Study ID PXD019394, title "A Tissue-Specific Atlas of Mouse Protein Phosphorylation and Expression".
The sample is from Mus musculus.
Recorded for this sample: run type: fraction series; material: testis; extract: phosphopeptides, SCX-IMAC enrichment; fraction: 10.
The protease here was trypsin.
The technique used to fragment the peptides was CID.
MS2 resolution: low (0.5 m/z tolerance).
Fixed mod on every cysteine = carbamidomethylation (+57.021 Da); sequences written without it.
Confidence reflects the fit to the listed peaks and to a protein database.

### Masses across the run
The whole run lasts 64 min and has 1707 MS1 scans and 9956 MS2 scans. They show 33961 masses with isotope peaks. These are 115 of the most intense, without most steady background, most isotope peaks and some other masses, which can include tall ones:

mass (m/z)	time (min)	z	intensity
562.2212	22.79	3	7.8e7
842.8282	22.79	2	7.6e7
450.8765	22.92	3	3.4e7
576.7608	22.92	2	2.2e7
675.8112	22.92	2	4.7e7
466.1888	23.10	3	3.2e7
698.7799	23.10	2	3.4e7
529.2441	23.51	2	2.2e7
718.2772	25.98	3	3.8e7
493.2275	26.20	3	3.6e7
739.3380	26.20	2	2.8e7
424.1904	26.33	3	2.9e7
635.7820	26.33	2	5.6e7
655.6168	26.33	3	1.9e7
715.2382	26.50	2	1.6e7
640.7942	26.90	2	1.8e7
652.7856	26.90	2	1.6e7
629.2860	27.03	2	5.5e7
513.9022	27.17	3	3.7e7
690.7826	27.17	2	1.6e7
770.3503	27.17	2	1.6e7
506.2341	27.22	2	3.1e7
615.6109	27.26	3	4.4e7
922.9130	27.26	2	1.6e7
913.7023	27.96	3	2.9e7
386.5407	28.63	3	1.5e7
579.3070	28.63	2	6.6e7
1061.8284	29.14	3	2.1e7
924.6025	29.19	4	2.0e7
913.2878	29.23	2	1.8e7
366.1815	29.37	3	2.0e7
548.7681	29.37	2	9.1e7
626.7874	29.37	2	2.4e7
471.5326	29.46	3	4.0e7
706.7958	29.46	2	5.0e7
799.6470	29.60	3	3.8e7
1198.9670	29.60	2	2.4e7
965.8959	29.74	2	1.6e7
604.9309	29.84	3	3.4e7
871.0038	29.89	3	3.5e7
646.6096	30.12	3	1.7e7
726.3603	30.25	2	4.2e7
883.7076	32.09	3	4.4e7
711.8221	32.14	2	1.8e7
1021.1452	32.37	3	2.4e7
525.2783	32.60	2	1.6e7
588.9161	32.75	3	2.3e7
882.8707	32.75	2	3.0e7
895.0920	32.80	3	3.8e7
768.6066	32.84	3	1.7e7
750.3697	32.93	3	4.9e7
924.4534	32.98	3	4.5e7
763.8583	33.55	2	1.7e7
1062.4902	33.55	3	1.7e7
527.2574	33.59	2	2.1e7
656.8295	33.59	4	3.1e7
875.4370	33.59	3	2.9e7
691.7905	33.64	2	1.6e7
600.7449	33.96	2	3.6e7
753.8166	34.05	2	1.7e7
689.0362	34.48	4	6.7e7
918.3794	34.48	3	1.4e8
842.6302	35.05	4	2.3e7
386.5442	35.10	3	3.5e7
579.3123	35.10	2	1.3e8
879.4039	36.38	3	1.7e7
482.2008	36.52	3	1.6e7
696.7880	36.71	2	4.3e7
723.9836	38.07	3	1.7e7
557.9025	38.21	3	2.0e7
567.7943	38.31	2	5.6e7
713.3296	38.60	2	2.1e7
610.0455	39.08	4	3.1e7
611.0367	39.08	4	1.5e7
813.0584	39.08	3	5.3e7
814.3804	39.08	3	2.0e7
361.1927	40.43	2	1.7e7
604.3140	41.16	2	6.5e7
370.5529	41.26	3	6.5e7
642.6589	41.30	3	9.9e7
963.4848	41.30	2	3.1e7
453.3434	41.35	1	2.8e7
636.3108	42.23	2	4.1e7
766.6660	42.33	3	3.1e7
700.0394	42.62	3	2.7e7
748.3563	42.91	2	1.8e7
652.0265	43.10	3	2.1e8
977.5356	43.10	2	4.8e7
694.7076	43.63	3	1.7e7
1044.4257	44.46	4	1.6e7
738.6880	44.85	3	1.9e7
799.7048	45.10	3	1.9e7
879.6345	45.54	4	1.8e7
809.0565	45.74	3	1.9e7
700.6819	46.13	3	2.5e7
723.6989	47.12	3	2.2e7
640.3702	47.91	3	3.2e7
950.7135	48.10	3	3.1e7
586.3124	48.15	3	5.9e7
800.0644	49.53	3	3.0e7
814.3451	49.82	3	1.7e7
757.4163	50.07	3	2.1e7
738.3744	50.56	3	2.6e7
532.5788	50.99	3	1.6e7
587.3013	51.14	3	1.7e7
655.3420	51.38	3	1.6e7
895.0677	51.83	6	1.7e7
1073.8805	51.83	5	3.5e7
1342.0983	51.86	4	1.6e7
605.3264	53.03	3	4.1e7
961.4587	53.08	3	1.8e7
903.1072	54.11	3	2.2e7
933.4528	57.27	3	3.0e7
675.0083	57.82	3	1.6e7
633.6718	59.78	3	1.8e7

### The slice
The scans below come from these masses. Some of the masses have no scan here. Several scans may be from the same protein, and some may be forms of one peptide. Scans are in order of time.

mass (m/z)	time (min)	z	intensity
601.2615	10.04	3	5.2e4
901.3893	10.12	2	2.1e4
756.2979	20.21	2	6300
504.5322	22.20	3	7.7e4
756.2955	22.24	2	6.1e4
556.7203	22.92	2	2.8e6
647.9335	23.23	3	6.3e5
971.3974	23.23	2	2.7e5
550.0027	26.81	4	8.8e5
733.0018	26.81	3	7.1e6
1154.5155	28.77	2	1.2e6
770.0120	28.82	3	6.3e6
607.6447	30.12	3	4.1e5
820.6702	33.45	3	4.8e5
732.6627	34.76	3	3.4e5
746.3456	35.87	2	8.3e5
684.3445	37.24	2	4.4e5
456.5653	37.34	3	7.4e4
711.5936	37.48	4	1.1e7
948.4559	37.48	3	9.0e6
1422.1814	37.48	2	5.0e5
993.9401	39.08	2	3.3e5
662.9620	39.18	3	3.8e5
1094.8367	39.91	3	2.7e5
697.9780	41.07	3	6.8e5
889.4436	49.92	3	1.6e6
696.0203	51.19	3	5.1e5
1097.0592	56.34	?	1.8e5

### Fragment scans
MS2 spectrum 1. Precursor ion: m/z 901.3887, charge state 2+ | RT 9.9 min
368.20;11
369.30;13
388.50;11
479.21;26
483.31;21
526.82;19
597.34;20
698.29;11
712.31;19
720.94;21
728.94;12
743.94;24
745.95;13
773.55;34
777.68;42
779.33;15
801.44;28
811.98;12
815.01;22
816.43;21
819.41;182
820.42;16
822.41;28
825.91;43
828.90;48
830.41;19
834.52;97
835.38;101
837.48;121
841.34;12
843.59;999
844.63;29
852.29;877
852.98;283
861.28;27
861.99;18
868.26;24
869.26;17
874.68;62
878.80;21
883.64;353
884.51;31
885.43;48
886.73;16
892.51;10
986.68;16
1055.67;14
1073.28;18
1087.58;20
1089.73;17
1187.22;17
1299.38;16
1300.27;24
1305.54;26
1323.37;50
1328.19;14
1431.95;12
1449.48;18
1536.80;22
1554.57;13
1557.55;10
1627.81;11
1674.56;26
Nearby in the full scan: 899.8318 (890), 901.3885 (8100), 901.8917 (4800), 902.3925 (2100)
Assignments: 479.21 = y(5) | 819.41 = y(8) +PSR | 822.41 = y(15)++ | 816.43 = b(8) | 1323.37 = b(12) | 801.44 = y(8)-H2O | 773.55 = y(15)-H3PO4++ | 597.34 = b(6)-H2O | 885.43 = b(9)-H3PO4 | 1305.54 = b(12)-H2O | 852.29 = parent-H3PO4++ | 820.42 = y(8) iso1
Leading candidate: SAAQQENSS(ph)PSRGSSTK (good, 95%)
Protein: CDKN2A-interacting protein (Cdkn2aip, Q8BI72)

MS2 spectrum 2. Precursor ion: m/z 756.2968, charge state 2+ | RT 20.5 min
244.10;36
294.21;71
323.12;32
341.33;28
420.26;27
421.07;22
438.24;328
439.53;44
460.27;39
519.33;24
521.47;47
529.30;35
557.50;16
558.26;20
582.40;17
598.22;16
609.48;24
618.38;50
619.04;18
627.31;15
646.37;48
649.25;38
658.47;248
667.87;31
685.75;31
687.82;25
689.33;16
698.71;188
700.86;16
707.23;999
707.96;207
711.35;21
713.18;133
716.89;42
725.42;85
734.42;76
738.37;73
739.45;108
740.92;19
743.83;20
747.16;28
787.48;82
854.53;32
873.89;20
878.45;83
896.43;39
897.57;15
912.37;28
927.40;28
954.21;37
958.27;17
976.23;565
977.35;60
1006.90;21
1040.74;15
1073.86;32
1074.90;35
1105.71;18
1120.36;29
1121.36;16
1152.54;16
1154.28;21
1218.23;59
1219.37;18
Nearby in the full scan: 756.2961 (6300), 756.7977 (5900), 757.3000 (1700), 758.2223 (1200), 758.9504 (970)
Assignments: 244.10 = y(2) +PK | 341.33 = y(3) +P | 438.24 = y(4) +P | 787.48 = y(7) +PAT(ph) | 687.82 = y(11)++ | 294.21 = b(2) +HR | 558.26 = b(4) +PS(ph) | 725.42 = b(5) +S(ph) | 323.12 = y(3)-H2O | 420.26 = y(4)-H2O | 521.47 = y(5)-H3PO4 | 689.33 = y(7)-H3PO4 | 1120.36 = y(10)-H3PO4 | 460.27 = b(4)-H3PO4 | 627.31 = b(5)-H3PO4 | 976.23 = b(8)-H3PO4 | 1154.28 = b(9)-NH3 | 707.23 = parent-H3PO4++ | 977.35 = b(8)-H3PO4 iso1
Leading candidate: HRPS(ph)S(ph)PAT(ph)PPPK (firm, 99%)
Protein: Serine/arginine repetitive matrix protein 1 (Srrm1, Q52KI8)

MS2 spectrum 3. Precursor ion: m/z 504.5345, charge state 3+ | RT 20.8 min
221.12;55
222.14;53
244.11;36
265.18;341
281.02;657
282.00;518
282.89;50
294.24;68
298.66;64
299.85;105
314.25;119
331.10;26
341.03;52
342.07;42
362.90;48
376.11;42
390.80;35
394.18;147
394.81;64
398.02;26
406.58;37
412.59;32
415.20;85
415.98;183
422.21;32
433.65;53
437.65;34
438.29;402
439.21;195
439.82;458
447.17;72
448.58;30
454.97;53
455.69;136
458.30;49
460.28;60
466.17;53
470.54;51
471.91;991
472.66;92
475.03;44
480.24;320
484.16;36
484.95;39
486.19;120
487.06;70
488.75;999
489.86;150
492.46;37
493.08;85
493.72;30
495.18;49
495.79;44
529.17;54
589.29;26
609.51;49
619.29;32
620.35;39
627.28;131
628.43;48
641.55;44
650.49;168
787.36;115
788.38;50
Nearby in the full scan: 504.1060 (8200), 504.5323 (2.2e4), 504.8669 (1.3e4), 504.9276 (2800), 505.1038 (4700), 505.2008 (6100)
The same neutral mass as scan 2, at another charge and at about the same time. The peaks in common include scan 2's b(2), y(2), y(4) and y(7).
Assignments: 244.11 = y(2) +PK | 438.29 = y(4) +PP | 619.29 = y(5) +T(ph) | 787.36 = y(7) +PA | 394.18 = y(7)++ | 294.24 = b(2) +HR | 460.28 = b(4)-H3PO4 | 627.28 = b(5)-H3PO4 | 314.25 = b(5)-H3PO4++ | 488.75 = b(8)-H3PO4++ | 471.91 = parent-H3PO4+++ | 628.43 = b(5)-H3PO4 iso1 | 788.38 = y(7) iso1
Leading candidate: HRPS(ph)S(ph)PAT(ph)PPPK (good, 95%)
Protein: Serine/arginine repetitive matrix protein 1 (Srrm1, Q52KI8)

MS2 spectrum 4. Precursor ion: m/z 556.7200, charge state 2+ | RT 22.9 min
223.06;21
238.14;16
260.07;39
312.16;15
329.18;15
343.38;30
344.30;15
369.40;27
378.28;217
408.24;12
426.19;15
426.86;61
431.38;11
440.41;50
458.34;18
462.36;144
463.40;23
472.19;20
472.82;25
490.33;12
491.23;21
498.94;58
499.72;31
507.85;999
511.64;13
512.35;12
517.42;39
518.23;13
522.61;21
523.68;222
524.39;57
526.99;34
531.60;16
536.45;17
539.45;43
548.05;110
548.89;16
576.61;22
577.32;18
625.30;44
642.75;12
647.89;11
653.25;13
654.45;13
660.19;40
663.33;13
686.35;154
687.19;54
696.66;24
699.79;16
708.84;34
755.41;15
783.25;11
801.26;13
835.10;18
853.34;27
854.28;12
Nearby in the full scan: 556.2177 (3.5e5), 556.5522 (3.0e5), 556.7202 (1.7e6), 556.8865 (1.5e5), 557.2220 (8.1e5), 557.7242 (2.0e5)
Assignments: 686.35 = y(5) | 853.34 = y(6) +S(ph) | 260.07 = b(2) +VC | 687.19 = b(5) +S(ph)PY | 378.28 = y(6)-H3PO4++ | 329.18 = b(3)-H3PO4 | 507.85 = parent-H3PO4++ | 854.28 = y(6) iso1
Leading candidate: VCS(ph)PYNHR (firm, 98%)
Protein: E3 ubiquitin-protein ligase Topors (Topors, Q80Z37)

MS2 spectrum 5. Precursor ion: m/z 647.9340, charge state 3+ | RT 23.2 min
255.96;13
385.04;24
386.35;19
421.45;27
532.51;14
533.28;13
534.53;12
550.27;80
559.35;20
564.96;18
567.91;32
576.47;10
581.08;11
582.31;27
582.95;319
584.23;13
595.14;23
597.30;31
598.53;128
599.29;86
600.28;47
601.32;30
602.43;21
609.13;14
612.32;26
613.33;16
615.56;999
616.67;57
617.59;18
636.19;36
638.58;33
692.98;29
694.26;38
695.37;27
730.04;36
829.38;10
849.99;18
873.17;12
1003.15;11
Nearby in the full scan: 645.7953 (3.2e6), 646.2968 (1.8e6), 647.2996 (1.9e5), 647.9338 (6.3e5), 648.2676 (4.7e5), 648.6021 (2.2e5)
Assignments: 612.32 = y(6) | 597.30 = b(5) | 582.31 = b(10)++ | 421.45 = b(8)-H3PO4++ | 730.04 = b(13)-H3PO4++ | 615.56 = parent-H3PO4+++
Leading candidate: RVS(ph)SSRSVS(ph)GS(ph)PEPAAK (speculative, 20%); alternatively RVSS(ph)SRSVS(ph)GS(ph)PEPAAK (speculative, 15%); alternatively RVSSS(ph)RSVS(ph)GS(ph)PEPAAK (speculative, 10%); alternatively RVSSSRS(ph)VS(ph)GS(ph)PEPAAK (speculative, 5%); alternatively none of these (tentative, 50%)
Protein: Serine/arginine repetitive matrix protein 1 (Srrm1, Q52KI8), if the peptide is right

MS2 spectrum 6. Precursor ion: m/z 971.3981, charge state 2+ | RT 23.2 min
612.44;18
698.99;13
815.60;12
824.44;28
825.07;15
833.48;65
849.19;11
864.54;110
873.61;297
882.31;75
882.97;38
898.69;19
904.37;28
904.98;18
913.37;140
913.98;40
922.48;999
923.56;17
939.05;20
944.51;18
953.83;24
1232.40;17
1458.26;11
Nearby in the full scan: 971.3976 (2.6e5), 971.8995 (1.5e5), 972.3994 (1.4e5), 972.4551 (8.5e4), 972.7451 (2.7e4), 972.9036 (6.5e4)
Assignments: 612.44 = y(6) | 833.48 = b(6) | 922.48 = parent-H3PO4++
Leading candidate: RVS(ph)SS(ph)RSVSGS(ph)PEPAAK (speculative, 10%); alternatively RVSS(ph)S(ph)RSVSGS(ph)PEPAAK (speculative, 10%); alternatively RVS(ph)S(ph)SRSVSGS(ph)PEPAAK (speculative, 10%); alternatively RVS(ph)SSRS(ph)VSGS(ph)PEPAAK (speculative, 5%); alternatively none of these (fair, 65%)
Protein: Serine/arginine repetitive matrix protein 1 (Srrm1, Q52KI8), if the peptide is right

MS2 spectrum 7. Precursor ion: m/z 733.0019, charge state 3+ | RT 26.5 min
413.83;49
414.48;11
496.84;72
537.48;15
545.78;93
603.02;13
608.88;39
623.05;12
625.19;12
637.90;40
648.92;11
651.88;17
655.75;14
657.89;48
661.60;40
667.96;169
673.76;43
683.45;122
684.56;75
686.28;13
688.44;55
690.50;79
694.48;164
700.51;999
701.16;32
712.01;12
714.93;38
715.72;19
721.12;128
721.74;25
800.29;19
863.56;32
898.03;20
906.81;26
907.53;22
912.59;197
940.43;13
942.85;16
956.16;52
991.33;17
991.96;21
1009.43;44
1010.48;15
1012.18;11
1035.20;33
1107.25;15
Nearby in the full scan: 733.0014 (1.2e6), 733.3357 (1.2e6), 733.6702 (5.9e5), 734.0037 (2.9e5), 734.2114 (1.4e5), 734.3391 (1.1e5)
Assignments: 912.59 = y(15)++ | 956.16 = y(16)++ +S | 1035.20 = y(18)++ +SA | 690.50 = y(18)+++ | 496.84 = y(9)-H3PO4++ | 863.56 = y(15)-H3PO4++ | 1009.43 = b(11)-H3PO4 | 898.03 = b(17)-H2O++ | 700.51 = parent-H3PO4+++ | 1010.48 = b(11)-H3PO4 iso1
Leading candidate: GASASPQGRQS(ph)PS(ph)PSTRPIR (good, 95%)
Protein: Serine/arginine repetitive matrix protein 1 (Srrm1, Q52KI8)

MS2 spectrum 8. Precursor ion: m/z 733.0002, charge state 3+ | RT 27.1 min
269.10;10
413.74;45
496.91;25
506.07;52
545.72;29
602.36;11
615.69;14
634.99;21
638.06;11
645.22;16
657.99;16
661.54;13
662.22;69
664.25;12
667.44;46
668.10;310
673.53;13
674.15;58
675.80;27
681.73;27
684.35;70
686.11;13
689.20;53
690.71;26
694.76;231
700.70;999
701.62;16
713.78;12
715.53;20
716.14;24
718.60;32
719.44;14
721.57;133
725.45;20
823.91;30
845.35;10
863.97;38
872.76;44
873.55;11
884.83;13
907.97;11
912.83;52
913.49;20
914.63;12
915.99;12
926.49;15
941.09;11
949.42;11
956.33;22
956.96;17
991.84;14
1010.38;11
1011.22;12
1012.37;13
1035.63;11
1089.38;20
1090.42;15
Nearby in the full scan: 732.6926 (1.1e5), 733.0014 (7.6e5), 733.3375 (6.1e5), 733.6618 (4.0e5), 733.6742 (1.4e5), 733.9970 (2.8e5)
Assignments: 413.74 = y(7)++ | 506.07 = y(9)++ +PS | 872.76 = y(15)++ | 662.22 = b(7)-NH3 | 1089.38 = b(11)-H3PO4 | 545.72 = b(11)-H3PO4++ | 700.70 = parent-H3PO4+++ | 1090.42 = b(11)-H3PO4 iso1
Leading candidate: GASAS(ph)PQGRQS(ph)PSPSTRPIR (speculative, 35%); alternatively GAS(ph)ASPQGRQS(ph)PSPSTRPIR (speculative, 20%); alternatively GASAS(ph)PQGRQSPS(ph)PSTRPIR (speculative, 20%); alternatively GAS(ph)ASPQGRQSPS(ph)PSTRPIR (speculative, 10%); alternatively none of these (speculative, 15%)
Protein: Serine/arginine repetitive matrix protein 1 (Srrm1, Q52KI8)

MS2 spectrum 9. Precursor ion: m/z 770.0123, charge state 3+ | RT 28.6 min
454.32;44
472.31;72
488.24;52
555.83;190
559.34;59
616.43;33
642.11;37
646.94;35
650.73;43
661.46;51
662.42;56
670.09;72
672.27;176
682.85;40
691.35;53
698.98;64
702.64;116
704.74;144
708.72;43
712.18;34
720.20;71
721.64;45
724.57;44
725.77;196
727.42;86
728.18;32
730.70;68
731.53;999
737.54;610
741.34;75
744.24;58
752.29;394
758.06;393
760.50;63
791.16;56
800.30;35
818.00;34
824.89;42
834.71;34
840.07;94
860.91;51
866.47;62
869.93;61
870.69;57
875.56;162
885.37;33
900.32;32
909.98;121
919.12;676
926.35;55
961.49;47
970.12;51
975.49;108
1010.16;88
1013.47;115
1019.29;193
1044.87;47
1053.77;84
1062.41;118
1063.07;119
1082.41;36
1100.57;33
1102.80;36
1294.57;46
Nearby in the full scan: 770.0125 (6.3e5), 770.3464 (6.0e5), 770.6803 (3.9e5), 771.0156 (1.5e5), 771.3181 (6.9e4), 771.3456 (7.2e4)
Assignments: 661.46 = y(6) | 885.37 = y(8) +GS(ph) | 1013.47 = y(9) +K | 555.83 = y(10)++ +P | 682.85 = y(12)++ +SS(ph) | 840.07 = y(15)++ +NVT | 875.56 = y(16)++ +A | 919.12 = y(17)++ +S | 975.49 = y(18)++ +L | 1019.29 = y(19)++ +S | 472.31 = b(5) | 559.34 = b(6) +S | 744.24 = b(8) +AN | 869.93 = y(17)-H3PO4++ | 909.98 = y(17)-H2O++ | 970.12 = y(19)-H3PO4++ | 1010.16 = y(19)-H2O++ | 454.32 = b(5)-H2O | 727.42 = b(8)-NH3 | 1100.57 = b(12)-H3PO4 | 1053.77 = y(20)-H2O++ or y(20)-NH3++ | 1062.41 = y(20)++ or y(21)-H3PO4++ | 737.54 = parent-H3PO4+++
Leading candidate: SPSSLSANVTSS(ph)PKGS(ph)PSSSRK (speculative, 35%); alternatively SPSSLSANVTSS(ph)PKGSPSSS(ph)RK (speculative, 15%); alternatively SPSSLSANVTSS(ph)PKGSPSS(ph)SRK (speculative, 15%); alternatively SPSSLSANVTSS(ph)PKGSPS(ph)SSRK (speculative, 10%); alternatively none of these (speculative, 25%)
Protein: Ubiquitin carboxyl-terminal hydrolase 32 (Usp32, F8VPZ3), if the peptide is right

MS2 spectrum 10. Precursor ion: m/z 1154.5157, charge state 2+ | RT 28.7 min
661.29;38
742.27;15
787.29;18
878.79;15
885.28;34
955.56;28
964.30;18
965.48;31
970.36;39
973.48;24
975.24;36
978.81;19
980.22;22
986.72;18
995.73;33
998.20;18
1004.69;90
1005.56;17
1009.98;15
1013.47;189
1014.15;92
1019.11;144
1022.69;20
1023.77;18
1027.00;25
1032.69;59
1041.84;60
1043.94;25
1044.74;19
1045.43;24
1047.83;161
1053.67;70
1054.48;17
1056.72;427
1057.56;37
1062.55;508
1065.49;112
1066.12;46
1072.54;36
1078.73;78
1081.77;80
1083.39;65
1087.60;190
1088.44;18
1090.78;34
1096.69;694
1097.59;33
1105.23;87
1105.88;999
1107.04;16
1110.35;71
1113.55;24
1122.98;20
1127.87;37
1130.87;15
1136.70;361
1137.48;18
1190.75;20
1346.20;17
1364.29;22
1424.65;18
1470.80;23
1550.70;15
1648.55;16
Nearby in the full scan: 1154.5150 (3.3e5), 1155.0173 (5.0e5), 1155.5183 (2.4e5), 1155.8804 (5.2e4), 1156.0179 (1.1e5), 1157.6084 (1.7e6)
Assignments: 661.29 = y(6) | 885.28 = y(8) +GS(ph) | 1110.35 = y(10) +PK | 1081.77 = b(21)++ | 787.29 = y(8)-H3PO4 | 973.48 = y(20)-H3PO4++ | 1032.69 = b(21)-H3PO4++ | 1083.39 = a(11) | 1013.47 = y(9) or b(11)-H3PO4 | 1105.88 = parent-H3PO4++
Leading candidate: S(ph)PSSLSANVTSSPKGS(ph)PSSSRK (speculative, 30%); alternatively SPSSLSANVTSS(ph)PKGS(ph)PSSSRK (speculative, 10%); alternatively none of these (tentative, 60%)
Protein: Ubiquitin carboxyl-terminal hydrolase 32 (Usp32, F8VPZ3), if the peptide is right

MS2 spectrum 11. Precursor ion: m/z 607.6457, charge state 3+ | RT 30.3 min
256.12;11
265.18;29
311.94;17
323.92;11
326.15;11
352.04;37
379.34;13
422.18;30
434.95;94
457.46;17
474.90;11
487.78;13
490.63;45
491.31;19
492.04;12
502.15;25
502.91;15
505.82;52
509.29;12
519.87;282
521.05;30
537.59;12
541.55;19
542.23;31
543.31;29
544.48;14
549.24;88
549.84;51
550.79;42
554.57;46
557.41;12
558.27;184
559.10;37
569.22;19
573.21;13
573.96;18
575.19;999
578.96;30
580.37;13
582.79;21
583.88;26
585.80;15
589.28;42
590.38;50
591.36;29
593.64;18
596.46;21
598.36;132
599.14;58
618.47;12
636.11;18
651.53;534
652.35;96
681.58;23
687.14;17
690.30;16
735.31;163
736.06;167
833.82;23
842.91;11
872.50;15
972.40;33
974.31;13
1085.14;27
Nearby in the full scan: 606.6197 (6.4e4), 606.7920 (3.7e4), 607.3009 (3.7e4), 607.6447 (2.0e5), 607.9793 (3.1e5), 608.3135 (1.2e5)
Assignments: 505.82 = y(9)++ | 554.57 = y(10)++ +P | 651.53 = y(12)++ +PP | 434.95 = y(12)+++ | 735.31 = y(14)++ +PA | 519.87 = y(15)+++ +S | 265.18 = b(2) +S(ph)P | 352.04 = b(3) +S | 422.18 = b(5)-H3PO4 | 502.15 = b(5)-H2O | 589.28 = a(6) | 575.19 = parent-H3PO4+++
Leading candidate: S(ph)PSPAPPPPPPPPPPRR (fair, 65%); alternatively SPS(ph)PAPPPPPPPPPPRR (speculative, 30%)
Protein: Serine/arginine repetitive matrix protein 1 (Srrm1, Q52KI8)

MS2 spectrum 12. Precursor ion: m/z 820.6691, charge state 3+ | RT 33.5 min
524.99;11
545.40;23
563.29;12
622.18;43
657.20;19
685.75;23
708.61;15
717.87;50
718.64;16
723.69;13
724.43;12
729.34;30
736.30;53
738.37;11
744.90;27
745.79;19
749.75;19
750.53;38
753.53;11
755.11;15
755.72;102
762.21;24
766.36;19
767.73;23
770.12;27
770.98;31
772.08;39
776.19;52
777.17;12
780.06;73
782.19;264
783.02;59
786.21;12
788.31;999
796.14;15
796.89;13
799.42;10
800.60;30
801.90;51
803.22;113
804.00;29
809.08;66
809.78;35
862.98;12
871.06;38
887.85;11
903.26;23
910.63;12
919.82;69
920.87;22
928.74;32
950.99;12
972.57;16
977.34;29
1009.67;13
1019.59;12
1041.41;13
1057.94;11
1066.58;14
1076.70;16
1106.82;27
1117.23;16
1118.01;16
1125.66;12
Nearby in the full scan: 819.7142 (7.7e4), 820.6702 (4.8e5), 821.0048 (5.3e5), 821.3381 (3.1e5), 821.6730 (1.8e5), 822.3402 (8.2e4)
Assignments: 736.30 = y(14)++ | 919.82 = y(17)++ +SLS(ph) | 977.34 = y(18)++ +D | 622.18 = b(5) | 770.98 = y(15)-H3PO4++ | 871.06 = y(17)-H3PO4++ | 788.31 = parent-H3PO4+++
Leading candidate: LPS(ph)EDSLS(ph)SASTSHSENSVHTK (speculative, 30%); alternatively LPS(ph)EDS(ph)LSSASTSHSENSVHTK (speculative, 25%); alternatively LPS(ph)EDSLSS(ph)ASTSHSENSVHTK (speculative, 15%); alternatively LPS(ph)EDSLSSAS(ph)TSHSENSVHTK (speculative, 5%); alternatively none of these (speculative, 25%)
Protein: Phosphatidylinositol-3,5-bisphosphate 3-phosphatase MTMR2 (Mtmr2, Q9Z2D1), if the peptide is right

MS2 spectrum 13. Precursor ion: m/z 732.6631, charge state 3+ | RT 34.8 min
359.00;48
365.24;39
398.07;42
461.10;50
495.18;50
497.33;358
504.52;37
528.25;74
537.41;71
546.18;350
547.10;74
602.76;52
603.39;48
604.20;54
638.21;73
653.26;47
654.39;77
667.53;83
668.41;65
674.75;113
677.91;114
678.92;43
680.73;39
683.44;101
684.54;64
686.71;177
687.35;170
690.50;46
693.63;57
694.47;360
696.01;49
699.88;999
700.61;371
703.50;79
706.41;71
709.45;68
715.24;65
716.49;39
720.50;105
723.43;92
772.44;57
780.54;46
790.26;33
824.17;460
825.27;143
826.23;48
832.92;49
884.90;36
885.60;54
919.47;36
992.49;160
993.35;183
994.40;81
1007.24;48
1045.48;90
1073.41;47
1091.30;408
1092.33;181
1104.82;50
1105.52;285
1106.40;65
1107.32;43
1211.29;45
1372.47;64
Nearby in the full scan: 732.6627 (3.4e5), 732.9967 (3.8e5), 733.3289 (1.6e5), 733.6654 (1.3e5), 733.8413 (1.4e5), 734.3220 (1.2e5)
Assignments: 1091.30 = y(9) | 546.18 = y(9)++ | 602.76 = y(10)++ +I | 654.39 = b(5) | 824.17 = b(7) +AV | 992.49 = b(9) +PA | 1105.52 = b(10) +I | 696.01 = b(13)++ +PTS | 993.35 = y(9)-H3PO4 | 674.75 = y(18)-H2O+++ | 504.52 = b(10)-H3PO4++ | 686.71 = y(12)++ or b(13)-H2O++ | 699.88 = parent-H3PO4+++ | 825.27 = b(7) iso1 | 1092.33 = y(9) iso1 | 1106.40 = b(10) iso1
Leading candidate: RSS(ph)DQAVPAIPTSNSYS(ph)KK (speculative, 25%); alternatively RS(ph)SDQAVPAIPTSNSYS(ph)KK (speculative, 20%); alternatively RSS(ph)DQAVPAIPTSNS(ph)YSKK (speculative, 20%); alternatively RS(ph)SDQAVPAIPTSNS(ph)YSKK (speculative, 15%); alternatively none of these (speculative, 20%)
Protein: Serine/threonine-protein kinase MARK2 (Mark2, Q05512), if the peptide is right

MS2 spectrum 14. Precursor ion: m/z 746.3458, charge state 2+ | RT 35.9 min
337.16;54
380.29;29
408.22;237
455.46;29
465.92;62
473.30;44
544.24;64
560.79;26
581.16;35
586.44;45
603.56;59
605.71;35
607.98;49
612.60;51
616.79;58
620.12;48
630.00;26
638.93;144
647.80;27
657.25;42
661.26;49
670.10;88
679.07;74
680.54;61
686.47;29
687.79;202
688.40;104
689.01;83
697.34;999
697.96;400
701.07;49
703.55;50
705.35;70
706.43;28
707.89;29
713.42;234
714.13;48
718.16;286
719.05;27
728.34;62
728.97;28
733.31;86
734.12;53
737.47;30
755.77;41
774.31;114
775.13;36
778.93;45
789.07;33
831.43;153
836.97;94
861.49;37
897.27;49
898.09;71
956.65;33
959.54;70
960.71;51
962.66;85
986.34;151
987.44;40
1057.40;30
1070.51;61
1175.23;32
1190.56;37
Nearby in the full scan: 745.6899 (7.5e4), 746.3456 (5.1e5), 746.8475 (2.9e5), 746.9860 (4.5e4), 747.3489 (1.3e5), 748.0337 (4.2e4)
Assignments: 661.26 = y(7) | 774.31 = y(8) +L | 986.34 = y(10) +PD | 1057.40 = y(11) +A | 718.16 = b(6) | 831.43 = b(7) +L | 959.54 = b(8) +K | 687.79 = b(13)++ | 337.16 = b(3)-H3PO4 | 408.22 = b(4)-H3PO4 | 620.12 = b(6)-H3PO4 | 701.07 = b(6)-NH3 | 733.31 = b(7)-H3PO4 | 861.49 = b(8)-H3PO4 | 1070.51 = b(9)-H2O | 638.93 = b(13)-H3PO4++ | 697.34 = parent-H3PO4++ | 719.05 = b(6) iso1 | 734.12 = b(7)-H3PO4 iso1 | 775.13 = y(8) iso1 | 960.71 = b(8) iso1 | 987.44 = y(10) iso1
Leading candidate: (pyro)-QRS(ph)APDLKESGAAV (firm, 99%)
Protein: Kinesin-like protein KIF1C (Kif1c, O35071)

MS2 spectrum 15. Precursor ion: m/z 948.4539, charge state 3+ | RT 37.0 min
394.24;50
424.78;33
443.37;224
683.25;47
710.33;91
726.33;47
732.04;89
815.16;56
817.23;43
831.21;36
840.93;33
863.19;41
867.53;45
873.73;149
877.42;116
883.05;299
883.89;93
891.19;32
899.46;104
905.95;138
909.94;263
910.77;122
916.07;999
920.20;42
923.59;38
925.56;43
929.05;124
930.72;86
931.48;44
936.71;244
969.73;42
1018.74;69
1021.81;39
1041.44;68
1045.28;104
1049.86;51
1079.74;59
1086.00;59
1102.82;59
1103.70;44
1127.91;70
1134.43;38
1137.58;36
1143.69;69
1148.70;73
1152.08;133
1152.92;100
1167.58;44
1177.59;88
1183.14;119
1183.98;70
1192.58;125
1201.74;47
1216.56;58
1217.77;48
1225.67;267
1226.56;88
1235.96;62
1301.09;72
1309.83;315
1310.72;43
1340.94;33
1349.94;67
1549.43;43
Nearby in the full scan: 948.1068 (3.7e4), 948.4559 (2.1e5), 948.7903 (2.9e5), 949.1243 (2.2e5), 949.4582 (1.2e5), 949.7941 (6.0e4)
Assignments: 443.37 = y(4) | 710.33 = y(7) +PAV | 877.42 = y(8) +S(ph) | 1177.59 = y(10) +NW | 732.04 = y(13)++ +PST | 883.05 = y(16)++ +SQS | 1045.28 = y(19)++ +PVQ | 1225.67 = y(22)++ +PPS(ph) | 1309.83 = y(24)++ +PA | 905.95 = y(25)+++ +P | 394.24 = b(4) | 891.19 = b(17)++ | 726.33 = y(14)-H3PO4++ | 1018.74 = b(19)-H3PO4++ | 1102.82 = b(21)-H3PO4++ | 1235.96 = b(24)-H3PO4++ | 916.07 = parent-H3PO4+++
Leading candidate: KPPAPPS(ph)PVQSQSPSTNWS(ph)PAVPAKK (fair, 80%); alternatively KPPAPPSPVQSQS(ph)PSTNWS(ph)PAVPAKK (speculative, 10%); alternatively KPPAPPSPVQS(ph)QSPSTNWS(ph)PAVPAKK (speculative, 5%)
Protein: Serine/arginine repetitive matrix protein 1 (Srrm1, Q52KI8)

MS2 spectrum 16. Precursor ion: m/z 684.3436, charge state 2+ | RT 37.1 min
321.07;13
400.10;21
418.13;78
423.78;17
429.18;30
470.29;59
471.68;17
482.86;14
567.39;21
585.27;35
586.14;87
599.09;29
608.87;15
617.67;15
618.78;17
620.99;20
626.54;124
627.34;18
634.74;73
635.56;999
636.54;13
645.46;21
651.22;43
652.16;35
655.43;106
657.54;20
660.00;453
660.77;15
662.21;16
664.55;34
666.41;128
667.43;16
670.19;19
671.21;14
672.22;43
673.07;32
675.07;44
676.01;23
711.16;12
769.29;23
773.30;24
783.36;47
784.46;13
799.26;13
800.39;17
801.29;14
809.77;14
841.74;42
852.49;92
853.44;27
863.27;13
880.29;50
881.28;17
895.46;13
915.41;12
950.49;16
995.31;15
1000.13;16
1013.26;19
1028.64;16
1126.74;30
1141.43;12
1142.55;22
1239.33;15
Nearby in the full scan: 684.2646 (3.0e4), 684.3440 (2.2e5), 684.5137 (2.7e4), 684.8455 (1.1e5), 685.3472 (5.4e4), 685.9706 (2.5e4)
Assignments: 418.13 = y(4) | 585.27 = y(5) +S(ph) | 769.29 = y(7) +AL | 470.29 = b(4) | 783.36 = b(7) +EAL | 400.10 = y(4)-H2O | 800.39 = y(8)-H3PO4 | 880.29 = y(8)-H2O | 915.41 = y(9)-H3PO4 | 852.49 = b(8)-H3PO4 | 635.56 = parent-H3PO4++ | 784.46 = b(7) iso1 | 853.44 = b(8)-H3PO4 iso1
Leading candidate: KLLDEALS(ph)PSSK (firm, 98%)
Protein: Chromosome alignment-maintaining phosphoprotein 1 (Champ1, Q8K327)

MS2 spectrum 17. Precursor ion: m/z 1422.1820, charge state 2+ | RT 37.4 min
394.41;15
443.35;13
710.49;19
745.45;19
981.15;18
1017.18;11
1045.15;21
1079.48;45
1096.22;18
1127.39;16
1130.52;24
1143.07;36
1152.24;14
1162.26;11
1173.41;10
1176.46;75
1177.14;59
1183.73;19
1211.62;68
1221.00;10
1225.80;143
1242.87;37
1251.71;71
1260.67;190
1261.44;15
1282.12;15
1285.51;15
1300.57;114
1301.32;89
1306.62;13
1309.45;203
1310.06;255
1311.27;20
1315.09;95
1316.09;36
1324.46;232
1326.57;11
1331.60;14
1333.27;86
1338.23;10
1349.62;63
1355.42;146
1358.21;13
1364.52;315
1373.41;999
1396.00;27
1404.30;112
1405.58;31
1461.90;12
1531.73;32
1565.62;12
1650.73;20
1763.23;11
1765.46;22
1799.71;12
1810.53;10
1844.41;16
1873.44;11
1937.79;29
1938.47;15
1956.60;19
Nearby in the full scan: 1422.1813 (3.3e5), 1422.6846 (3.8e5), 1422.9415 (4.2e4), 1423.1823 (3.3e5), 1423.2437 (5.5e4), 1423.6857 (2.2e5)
Assignments: no assignments
Leading candidate: unknown

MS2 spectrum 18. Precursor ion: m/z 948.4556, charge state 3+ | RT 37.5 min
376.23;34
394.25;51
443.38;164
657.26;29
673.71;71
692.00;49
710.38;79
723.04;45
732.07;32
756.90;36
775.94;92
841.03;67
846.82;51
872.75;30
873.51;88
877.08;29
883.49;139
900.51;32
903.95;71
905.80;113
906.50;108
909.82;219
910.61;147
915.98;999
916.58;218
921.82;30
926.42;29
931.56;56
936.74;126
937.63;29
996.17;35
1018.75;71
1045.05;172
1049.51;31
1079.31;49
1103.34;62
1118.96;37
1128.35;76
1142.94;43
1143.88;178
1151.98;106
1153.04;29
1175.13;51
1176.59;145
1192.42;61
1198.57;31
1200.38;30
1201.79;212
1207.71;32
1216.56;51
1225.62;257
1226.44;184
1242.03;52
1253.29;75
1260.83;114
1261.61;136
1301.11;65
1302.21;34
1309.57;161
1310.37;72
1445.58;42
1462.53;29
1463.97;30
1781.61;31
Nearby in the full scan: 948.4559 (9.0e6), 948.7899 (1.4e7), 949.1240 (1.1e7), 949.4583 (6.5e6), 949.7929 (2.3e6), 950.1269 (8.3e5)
Assignments: 443.38 = y(4) | 710.38 = y(7) +PAV | 1462.53 = y(13) | 732.07 = y(13)++ | 1045.05 = y(19)++ | 1225.62 = y(22)++ +PPS(ph) | 1309.57 = y(24)++ +PA | 905.80 = y(25)+++ +P | 394.25 = b(4) | 723.04 = y(13)-H2O++ | 996.17 = y(19)-H3PO4++ | 1176.59 = y(22)-H3PO4++ | 376.23 = b(4)-H2O | 657.26 = b(7)-H3PO4 | 1018.75 = b(19)-H3PO4++ | 873.51 = y(24)+++ or y(25)-H3PO4+++ | 1151.98 = b(22)-H3PO4++ or b(21)++ | 1260.83 = y(24)-H3PO4++ or y(23)++ | 915.98 = parent-H3PO4+++
Leading candidate: KPPAPPS(ph)PVQSQSPSTNWS(ph)PAVPAKK (tentative, 45%); alternatively KPPAPPS(ph)PVQSQS(ph)PSTNWSPAVPAKK (speculative, 25%); alternatively KPPAPPS(ph)PVQSQSPS(ph)TNWSPAVPAKK (speculative, 10%); alternatively KPPAPPSPVQSQS(ph)PSTNWS(ph)PAVPAKK (speculative, 5%); alternatively none of these (speculative, 15%)
Protein: Serine/arginine repetitive matrix protein 1 (Srrm1, Q52KI8)

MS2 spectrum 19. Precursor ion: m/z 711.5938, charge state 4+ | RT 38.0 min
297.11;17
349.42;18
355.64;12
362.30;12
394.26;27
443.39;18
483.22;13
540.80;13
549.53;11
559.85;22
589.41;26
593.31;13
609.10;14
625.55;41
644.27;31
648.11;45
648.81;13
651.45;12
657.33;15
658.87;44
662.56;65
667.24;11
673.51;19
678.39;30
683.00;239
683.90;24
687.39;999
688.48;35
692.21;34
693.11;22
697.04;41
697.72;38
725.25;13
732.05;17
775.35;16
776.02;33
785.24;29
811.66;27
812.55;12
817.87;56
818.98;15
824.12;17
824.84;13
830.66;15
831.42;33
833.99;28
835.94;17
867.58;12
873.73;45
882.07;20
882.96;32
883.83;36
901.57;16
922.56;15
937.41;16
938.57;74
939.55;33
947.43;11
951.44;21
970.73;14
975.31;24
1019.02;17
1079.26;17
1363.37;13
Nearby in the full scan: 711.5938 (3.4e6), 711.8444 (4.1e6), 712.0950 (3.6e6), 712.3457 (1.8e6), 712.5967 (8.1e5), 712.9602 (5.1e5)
Assignments: 882.96 = y(16)++ | 394.26 = b(4) | 951.44 = b(9) | 833.99 = y(16)-H3PO4++ | 975.31 = b(18)-H3PO4++ | 687.39 = parent-H3PO4++++
Leading candidate: KPPAPPS(ph)PVQSQS(ph)PSTNWSPAVPAKK (tentative, 60%); alternatively KPPAPPS(ph)PVQSQSPS(ph)TNWSPAVPAKK (speculative, 15%); alternatively KPPAPPS(ph)PVQSQSPSTNWS(ph)PAVPAKK (speculative, 15%); alternatively KPPAPPS(ph)PVQSQSPST(ph)NWSPAVPAKK (speculative, 5%)
Protein: Serine/arginine repetitive matrix protein 1 (Srrm1, Q52KI8)

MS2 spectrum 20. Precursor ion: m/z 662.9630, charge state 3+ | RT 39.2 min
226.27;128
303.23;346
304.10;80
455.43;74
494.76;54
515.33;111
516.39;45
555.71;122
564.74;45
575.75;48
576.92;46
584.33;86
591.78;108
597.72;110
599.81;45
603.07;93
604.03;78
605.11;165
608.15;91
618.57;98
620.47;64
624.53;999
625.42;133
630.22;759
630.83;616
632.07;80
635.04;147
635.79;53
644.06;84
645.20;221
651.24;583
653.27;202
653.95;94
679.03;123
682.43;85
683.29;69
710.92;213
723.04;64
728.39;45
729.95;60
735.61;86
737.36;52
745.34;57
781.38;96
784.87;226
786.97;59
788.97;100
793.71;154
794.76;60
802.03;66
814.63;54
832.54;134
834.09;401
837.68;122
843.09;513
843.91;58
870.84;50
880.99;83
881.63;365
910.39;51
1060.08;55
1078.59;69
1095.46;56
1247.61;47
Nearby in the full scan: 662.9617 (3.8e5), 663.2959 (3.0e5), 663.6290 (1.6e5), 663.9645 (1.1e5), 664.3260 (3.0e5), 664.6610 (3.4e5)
Assignments: 303.23 = y(2) +QR | 515.33 = y(4) +PD | 682.43 = y(5) +S(ph) | 781.38 = y(6) +V | 455.43 = y(7)++ +K | 1095.46 = y(8) +W | 710.92 = y(11)++ +PDL | 837.68 = y(13)++ +SS(ph) | 881.63 = y(14)++ +S | 620.47 = y(15)+++ +P | 226.27 = b(2) +KP | 1078.59 = b(9) | 843.09 = b(14)++ | 584.33 = y(5)-H3PO4 | 745.34 = y(12)-H3PO4++ | 788.97 = y(13)-H3PO4++ | 832.54 = y(14)-H3PO4++ | 880.99 = y(15)-H3PO4++ | 834.09 = b(14)-H2O++ | 605.11 = y(9)++ or b(15)+++ | 653.27 = b(11)++ or y(10)-H2O++ | 630.22 = parent-H3PO4+++ | 516.39 = y(4) iso1
Leading candidate: KPSSS(ph)PDLWKVS(ph)PDQR (good, 95%)
Protein: Chromosome alignment-maintaining phosphoprotein 1 (Champ1, Q8K327)

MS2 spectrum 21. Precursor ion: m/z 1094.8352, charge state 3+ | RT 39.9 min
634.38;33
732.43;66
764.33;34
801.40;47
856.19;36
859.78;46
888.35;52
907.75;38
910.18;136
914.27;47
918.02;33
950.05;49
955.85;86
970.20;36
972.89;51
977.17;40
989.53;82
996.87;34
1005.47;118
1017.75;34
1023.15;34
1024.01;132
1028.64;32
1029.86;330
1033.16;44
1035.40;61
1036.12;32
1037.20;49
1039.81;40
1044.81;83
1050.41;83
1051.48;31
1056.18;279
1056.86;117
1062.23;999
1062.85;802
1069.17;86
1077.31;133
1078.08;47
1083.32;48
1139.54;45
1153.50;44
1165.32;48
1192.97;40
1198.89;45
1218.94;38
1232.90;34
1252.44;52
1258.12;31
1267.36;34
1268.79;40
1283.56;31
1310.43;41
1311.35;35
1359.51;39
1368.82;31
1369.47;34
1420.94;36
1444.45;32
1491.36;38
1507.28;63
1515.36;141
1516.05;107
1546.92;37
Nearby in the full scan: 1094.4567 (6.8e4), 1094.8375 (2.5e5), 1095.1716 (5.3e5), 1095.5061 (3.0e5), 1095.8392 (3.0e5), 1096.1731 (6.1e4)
Assignments: 732.43 = y(6) | 1069.17 = y(19)++ | 989.53 = b(18)++ | 634.38 = y(6)-H3PO4 | 801.40 = b(8)-H2O | 1062.23 = parent-H3PO4+++
Leading candidate: SSELEGDTITLKPRPS(ph)ADLTNSSAPS(ph)PSHK (tentative, 50%); alternatively SSELEGDTITLKPRPS(ph)ADLTNSSAPSPS(ph)HK (speculative, 10%); alternatively S(ph)SELEGDTITLKPRPSADLTNSSAPS(ph)PSHK (speculative, 5%); alternatively SSELEGDTITLKPRPSADLTNSS(ph)APS(ph)PSHK (speculative, 5%); alternatively none of these (speculative, 30%)
Protein: Serine/threonine-protein kinase MARK2 (Mark2, Q05512), if the peptide is right

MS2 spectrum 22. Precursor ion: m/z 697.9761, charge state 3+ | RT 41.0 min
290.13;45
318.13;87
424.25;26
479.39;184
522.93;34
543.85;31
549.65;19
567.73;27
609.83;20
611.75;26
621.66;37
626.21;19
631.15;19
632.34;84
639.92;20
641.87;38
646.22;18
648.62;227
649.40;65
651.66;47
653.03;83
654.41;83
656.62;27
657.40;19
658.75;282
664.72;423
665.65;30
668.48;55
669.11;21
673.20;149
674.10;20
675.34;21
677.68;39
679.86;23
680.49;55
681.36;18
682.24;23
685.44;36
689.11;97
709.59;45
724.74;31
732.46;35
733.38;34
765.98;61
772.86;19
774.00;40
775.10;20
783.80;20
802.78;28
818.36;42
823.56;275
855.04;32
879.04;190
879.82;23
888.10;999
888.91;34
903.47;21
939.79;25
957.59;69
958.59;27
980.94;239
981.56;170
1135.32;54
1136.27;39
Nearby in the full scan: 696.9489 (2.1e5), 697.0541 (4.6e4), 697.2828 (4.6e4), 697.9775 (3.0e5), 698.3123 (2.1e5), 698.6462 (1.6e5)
Assignments: 732.46 = y(7) | 957.59 = y(9) +PK | 479.39 = y(9)++ | 709.59 = y(13)++ | 765.98 = y(14)++ +L | 823.56 = y(15)++ +D | 888.10 = y(16)++ +E | 980.94 = y(17)++ +W | 654.41 = y(17)+++ | 318.13 = b(2) +MW | 675.34 = b(5) +EDL | 1135.32 = b(9) | 774.00 = b(13)++ | 879.04 = y(16)-H2O++ | 290.13 = a(2) | 648.62 = y(17)-H2O+++ or y(17)-NH3+++ | 958.59 = y(9) iso1 | 1136.27 = b(9) iso1
Leading candidate: MWEDLDDDDPKSVNVGEK (firm, 99%)
Protein: WD repeat and HMG-box DNA-binding protein 1 (Wdhd1, P59328)

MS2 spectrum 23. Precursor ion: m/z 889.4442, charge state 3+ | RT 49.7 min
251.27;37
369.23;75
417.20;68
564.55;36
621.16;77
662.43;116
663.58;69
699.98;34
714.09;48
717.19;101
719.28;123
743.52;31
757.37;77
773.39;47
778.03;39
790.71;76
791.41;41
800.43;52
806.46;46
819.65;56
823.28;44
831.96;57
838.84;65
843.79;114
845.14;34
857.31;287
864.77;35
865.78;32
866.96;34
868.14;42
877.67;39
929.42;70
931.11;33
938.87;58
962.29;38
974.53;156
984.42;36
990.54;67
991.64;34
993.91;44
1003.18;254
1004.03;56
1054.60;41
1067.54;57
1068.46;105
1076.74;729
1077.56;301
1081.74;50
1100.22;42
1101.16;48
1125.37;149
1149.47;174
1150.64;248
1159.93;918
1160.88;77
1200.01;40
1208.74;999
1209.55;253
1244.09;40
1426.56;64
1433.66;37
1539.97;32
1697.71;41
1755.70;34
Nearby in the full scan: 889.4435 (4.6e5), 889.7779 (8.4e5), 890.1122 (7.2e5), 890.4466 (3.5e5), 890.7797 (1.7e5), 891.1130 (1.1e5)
Assignments: 369.23 = y(3) +PPR | 662.43 = y(6) +PPV | 719.28 = y(7) +G | 990.54 = y(10) +SIA | 621.16 = y(12)++ +LH | 1076.74 = y(20)++ | 1159.93 = y(21)++ +S(ph) | 1208.74 = y(22)++ +P | 843.79 = y(23)+++ +L | 251.27 = b(2) +HL | 1426.56 = b(12) | 838.84 = b(14)++ +LH | 938.87 = b(16)++ +SI | 974.53 = b(17)++ +A | 1003.18 = b(18)++ +G | 1100.22 = b(20)++ +PP | 1067.54 = y(20)-H2O++ | 417.20 = b(4)-H3PO4 | 1149.47 = b(21)++ or b(22)-H3PO4++ | 991.64 = y(10) iso1
Leading candidate: HLPS(ph)PPLTQEMDLHSIAGPPVPPR (good, 85%); alternatively HLPSPPLT(ph)QEMDLHSIAGPPVPPR (speculative, 10%)
Protein: Son of sevenless homolog 1 (Sos1, Q62245)

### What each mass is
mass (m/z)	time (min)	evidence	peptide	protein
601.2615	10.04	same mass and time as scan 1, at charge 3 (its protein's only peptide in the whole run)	SAAQQENSS(ph)PSRGSSTK	Cdkn2aip (rests on one peptide)
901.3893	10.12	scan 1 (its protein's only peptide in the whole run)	SAAQQENSS(ph)PSRGSSTK	Cdkn2aip (rests on one peptide)
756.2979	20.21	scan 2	HRPS(ph)S(ph)PAT(ph)PPPK	Srrm1
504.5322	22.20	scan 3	HRPS(ph)S(ph)PAT(ph)PPPK	Srrm1
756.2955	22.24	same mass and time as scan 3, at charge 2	HRPS(ph)S(ph)PAT(ph)PPPK	Srrm1
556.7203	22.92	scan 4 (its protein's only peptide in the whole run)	VCS(ph)PYNHR	Topors (rests on one peptide)
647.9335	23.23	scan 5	RVS(ph)SSRSVS(ph)GS(ph)PEPAAK (only a guess)	Srrm1, if the peptide is right
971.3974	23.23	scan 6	RVS(ph)SS(ph)RSVSGS(ph)PEPAAK (only a guess)	Srrm1, if the peptide is right
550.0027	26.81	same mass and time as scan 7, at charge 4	GASASPQGRQS(ph)PS(ph)PSTRPIR	Srrm1
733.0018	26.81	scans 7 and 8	GASASPQGRQS(ph)PS(ph)PSTRPIR	Srrm1
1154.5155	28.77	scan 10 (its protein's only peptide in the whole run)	S(ph)PSSLSANVTSSPKGS(ph)PSSSRK (only a guess)	Usp32, if the peptide is right (rests on one peptide)
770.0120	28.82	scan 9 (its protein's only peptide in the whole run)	SPSSLSANVTSS(ph)PKGS(ph)PSSSRK (only a guess)	Usp32, if the peptide is right (rests on one peptide)
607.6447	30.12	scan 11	S(ph)PSPAPPPPPPPPPPRR (site uncertain)	Srrm1
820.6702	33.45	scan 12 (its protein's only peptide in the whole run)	LPS(ph)EDSLS(ph)SASTSHSENSVHTK (only a guess)	Mtmr2, if the peptide is right (rests on one peptide)
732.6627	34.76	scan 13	RSS(ph)DQAVPAIPTSNSYS(ph)KK (only a guess)	Mark2, if the peptide is right
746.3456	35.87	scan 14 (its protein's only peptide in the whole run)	(pyro)-QRS(ph)APDLKESGAAV	Kif1c (rests on one peptide)
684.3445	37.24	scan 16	KLLDEALS(ph)PSSK	Champ1
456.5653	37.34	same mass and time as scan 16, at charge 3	KLLDEALS(ph)PSSK	Champ1
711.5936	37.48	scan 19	KPPAPPS(ph)PVQSQS(ph)PSTNWSPAVPAKK (site uncertain)	Srrm1
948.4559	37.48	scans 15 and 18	KPPAPPS(ph)PVQSQSPSTNWS(ph)PAVPAKK (site uncertain)	Srrm1
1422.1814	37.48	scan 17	not assigned	-
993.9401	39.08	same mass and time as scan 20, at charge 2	KPSSS(ph)PDLWKVS(ph)PDQR	Champ1
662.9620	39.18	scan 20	KPSSS(ph)PDLWKVS(ph)PDQR	Champ1
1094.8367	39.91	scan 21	SSELEGDTITLKPRPS(ph)ADLTNSSAPS(ph)PSHK (only a guess)	Mark2, if the peptide is right
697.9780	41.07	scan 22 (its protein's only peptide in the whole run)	MWEDLDDDDPKSVNVGEK	Wdhd1 (rests on one peptide)
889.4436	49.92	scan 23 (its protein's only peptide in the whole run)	HLPS(ph)PPLTQEMDLHSIAGPPVPPR (site uncertain)	Sos1 (rests on one peptide)
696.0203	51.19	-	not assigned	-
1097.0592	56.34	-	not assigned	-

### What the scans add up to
- Scans 2, 3, 7, 8, 11, 15, 18 and 19: 4 peptides of Serine/arginine repetitive matrix protein 1 (Srrm1, Q52KI8). These scans cover residues 397-408, 572-588, 721-740 and 804-829 of its 946 residues. Scans 5 and 6 may belong here too.
- Scans 16 and 20: 2 peptides of Chromosome alignment-maintaining phosphoprotein 1 (Champ1, Q8K327). These scans cover residues 430-445 and 596-607 of its 802 residues.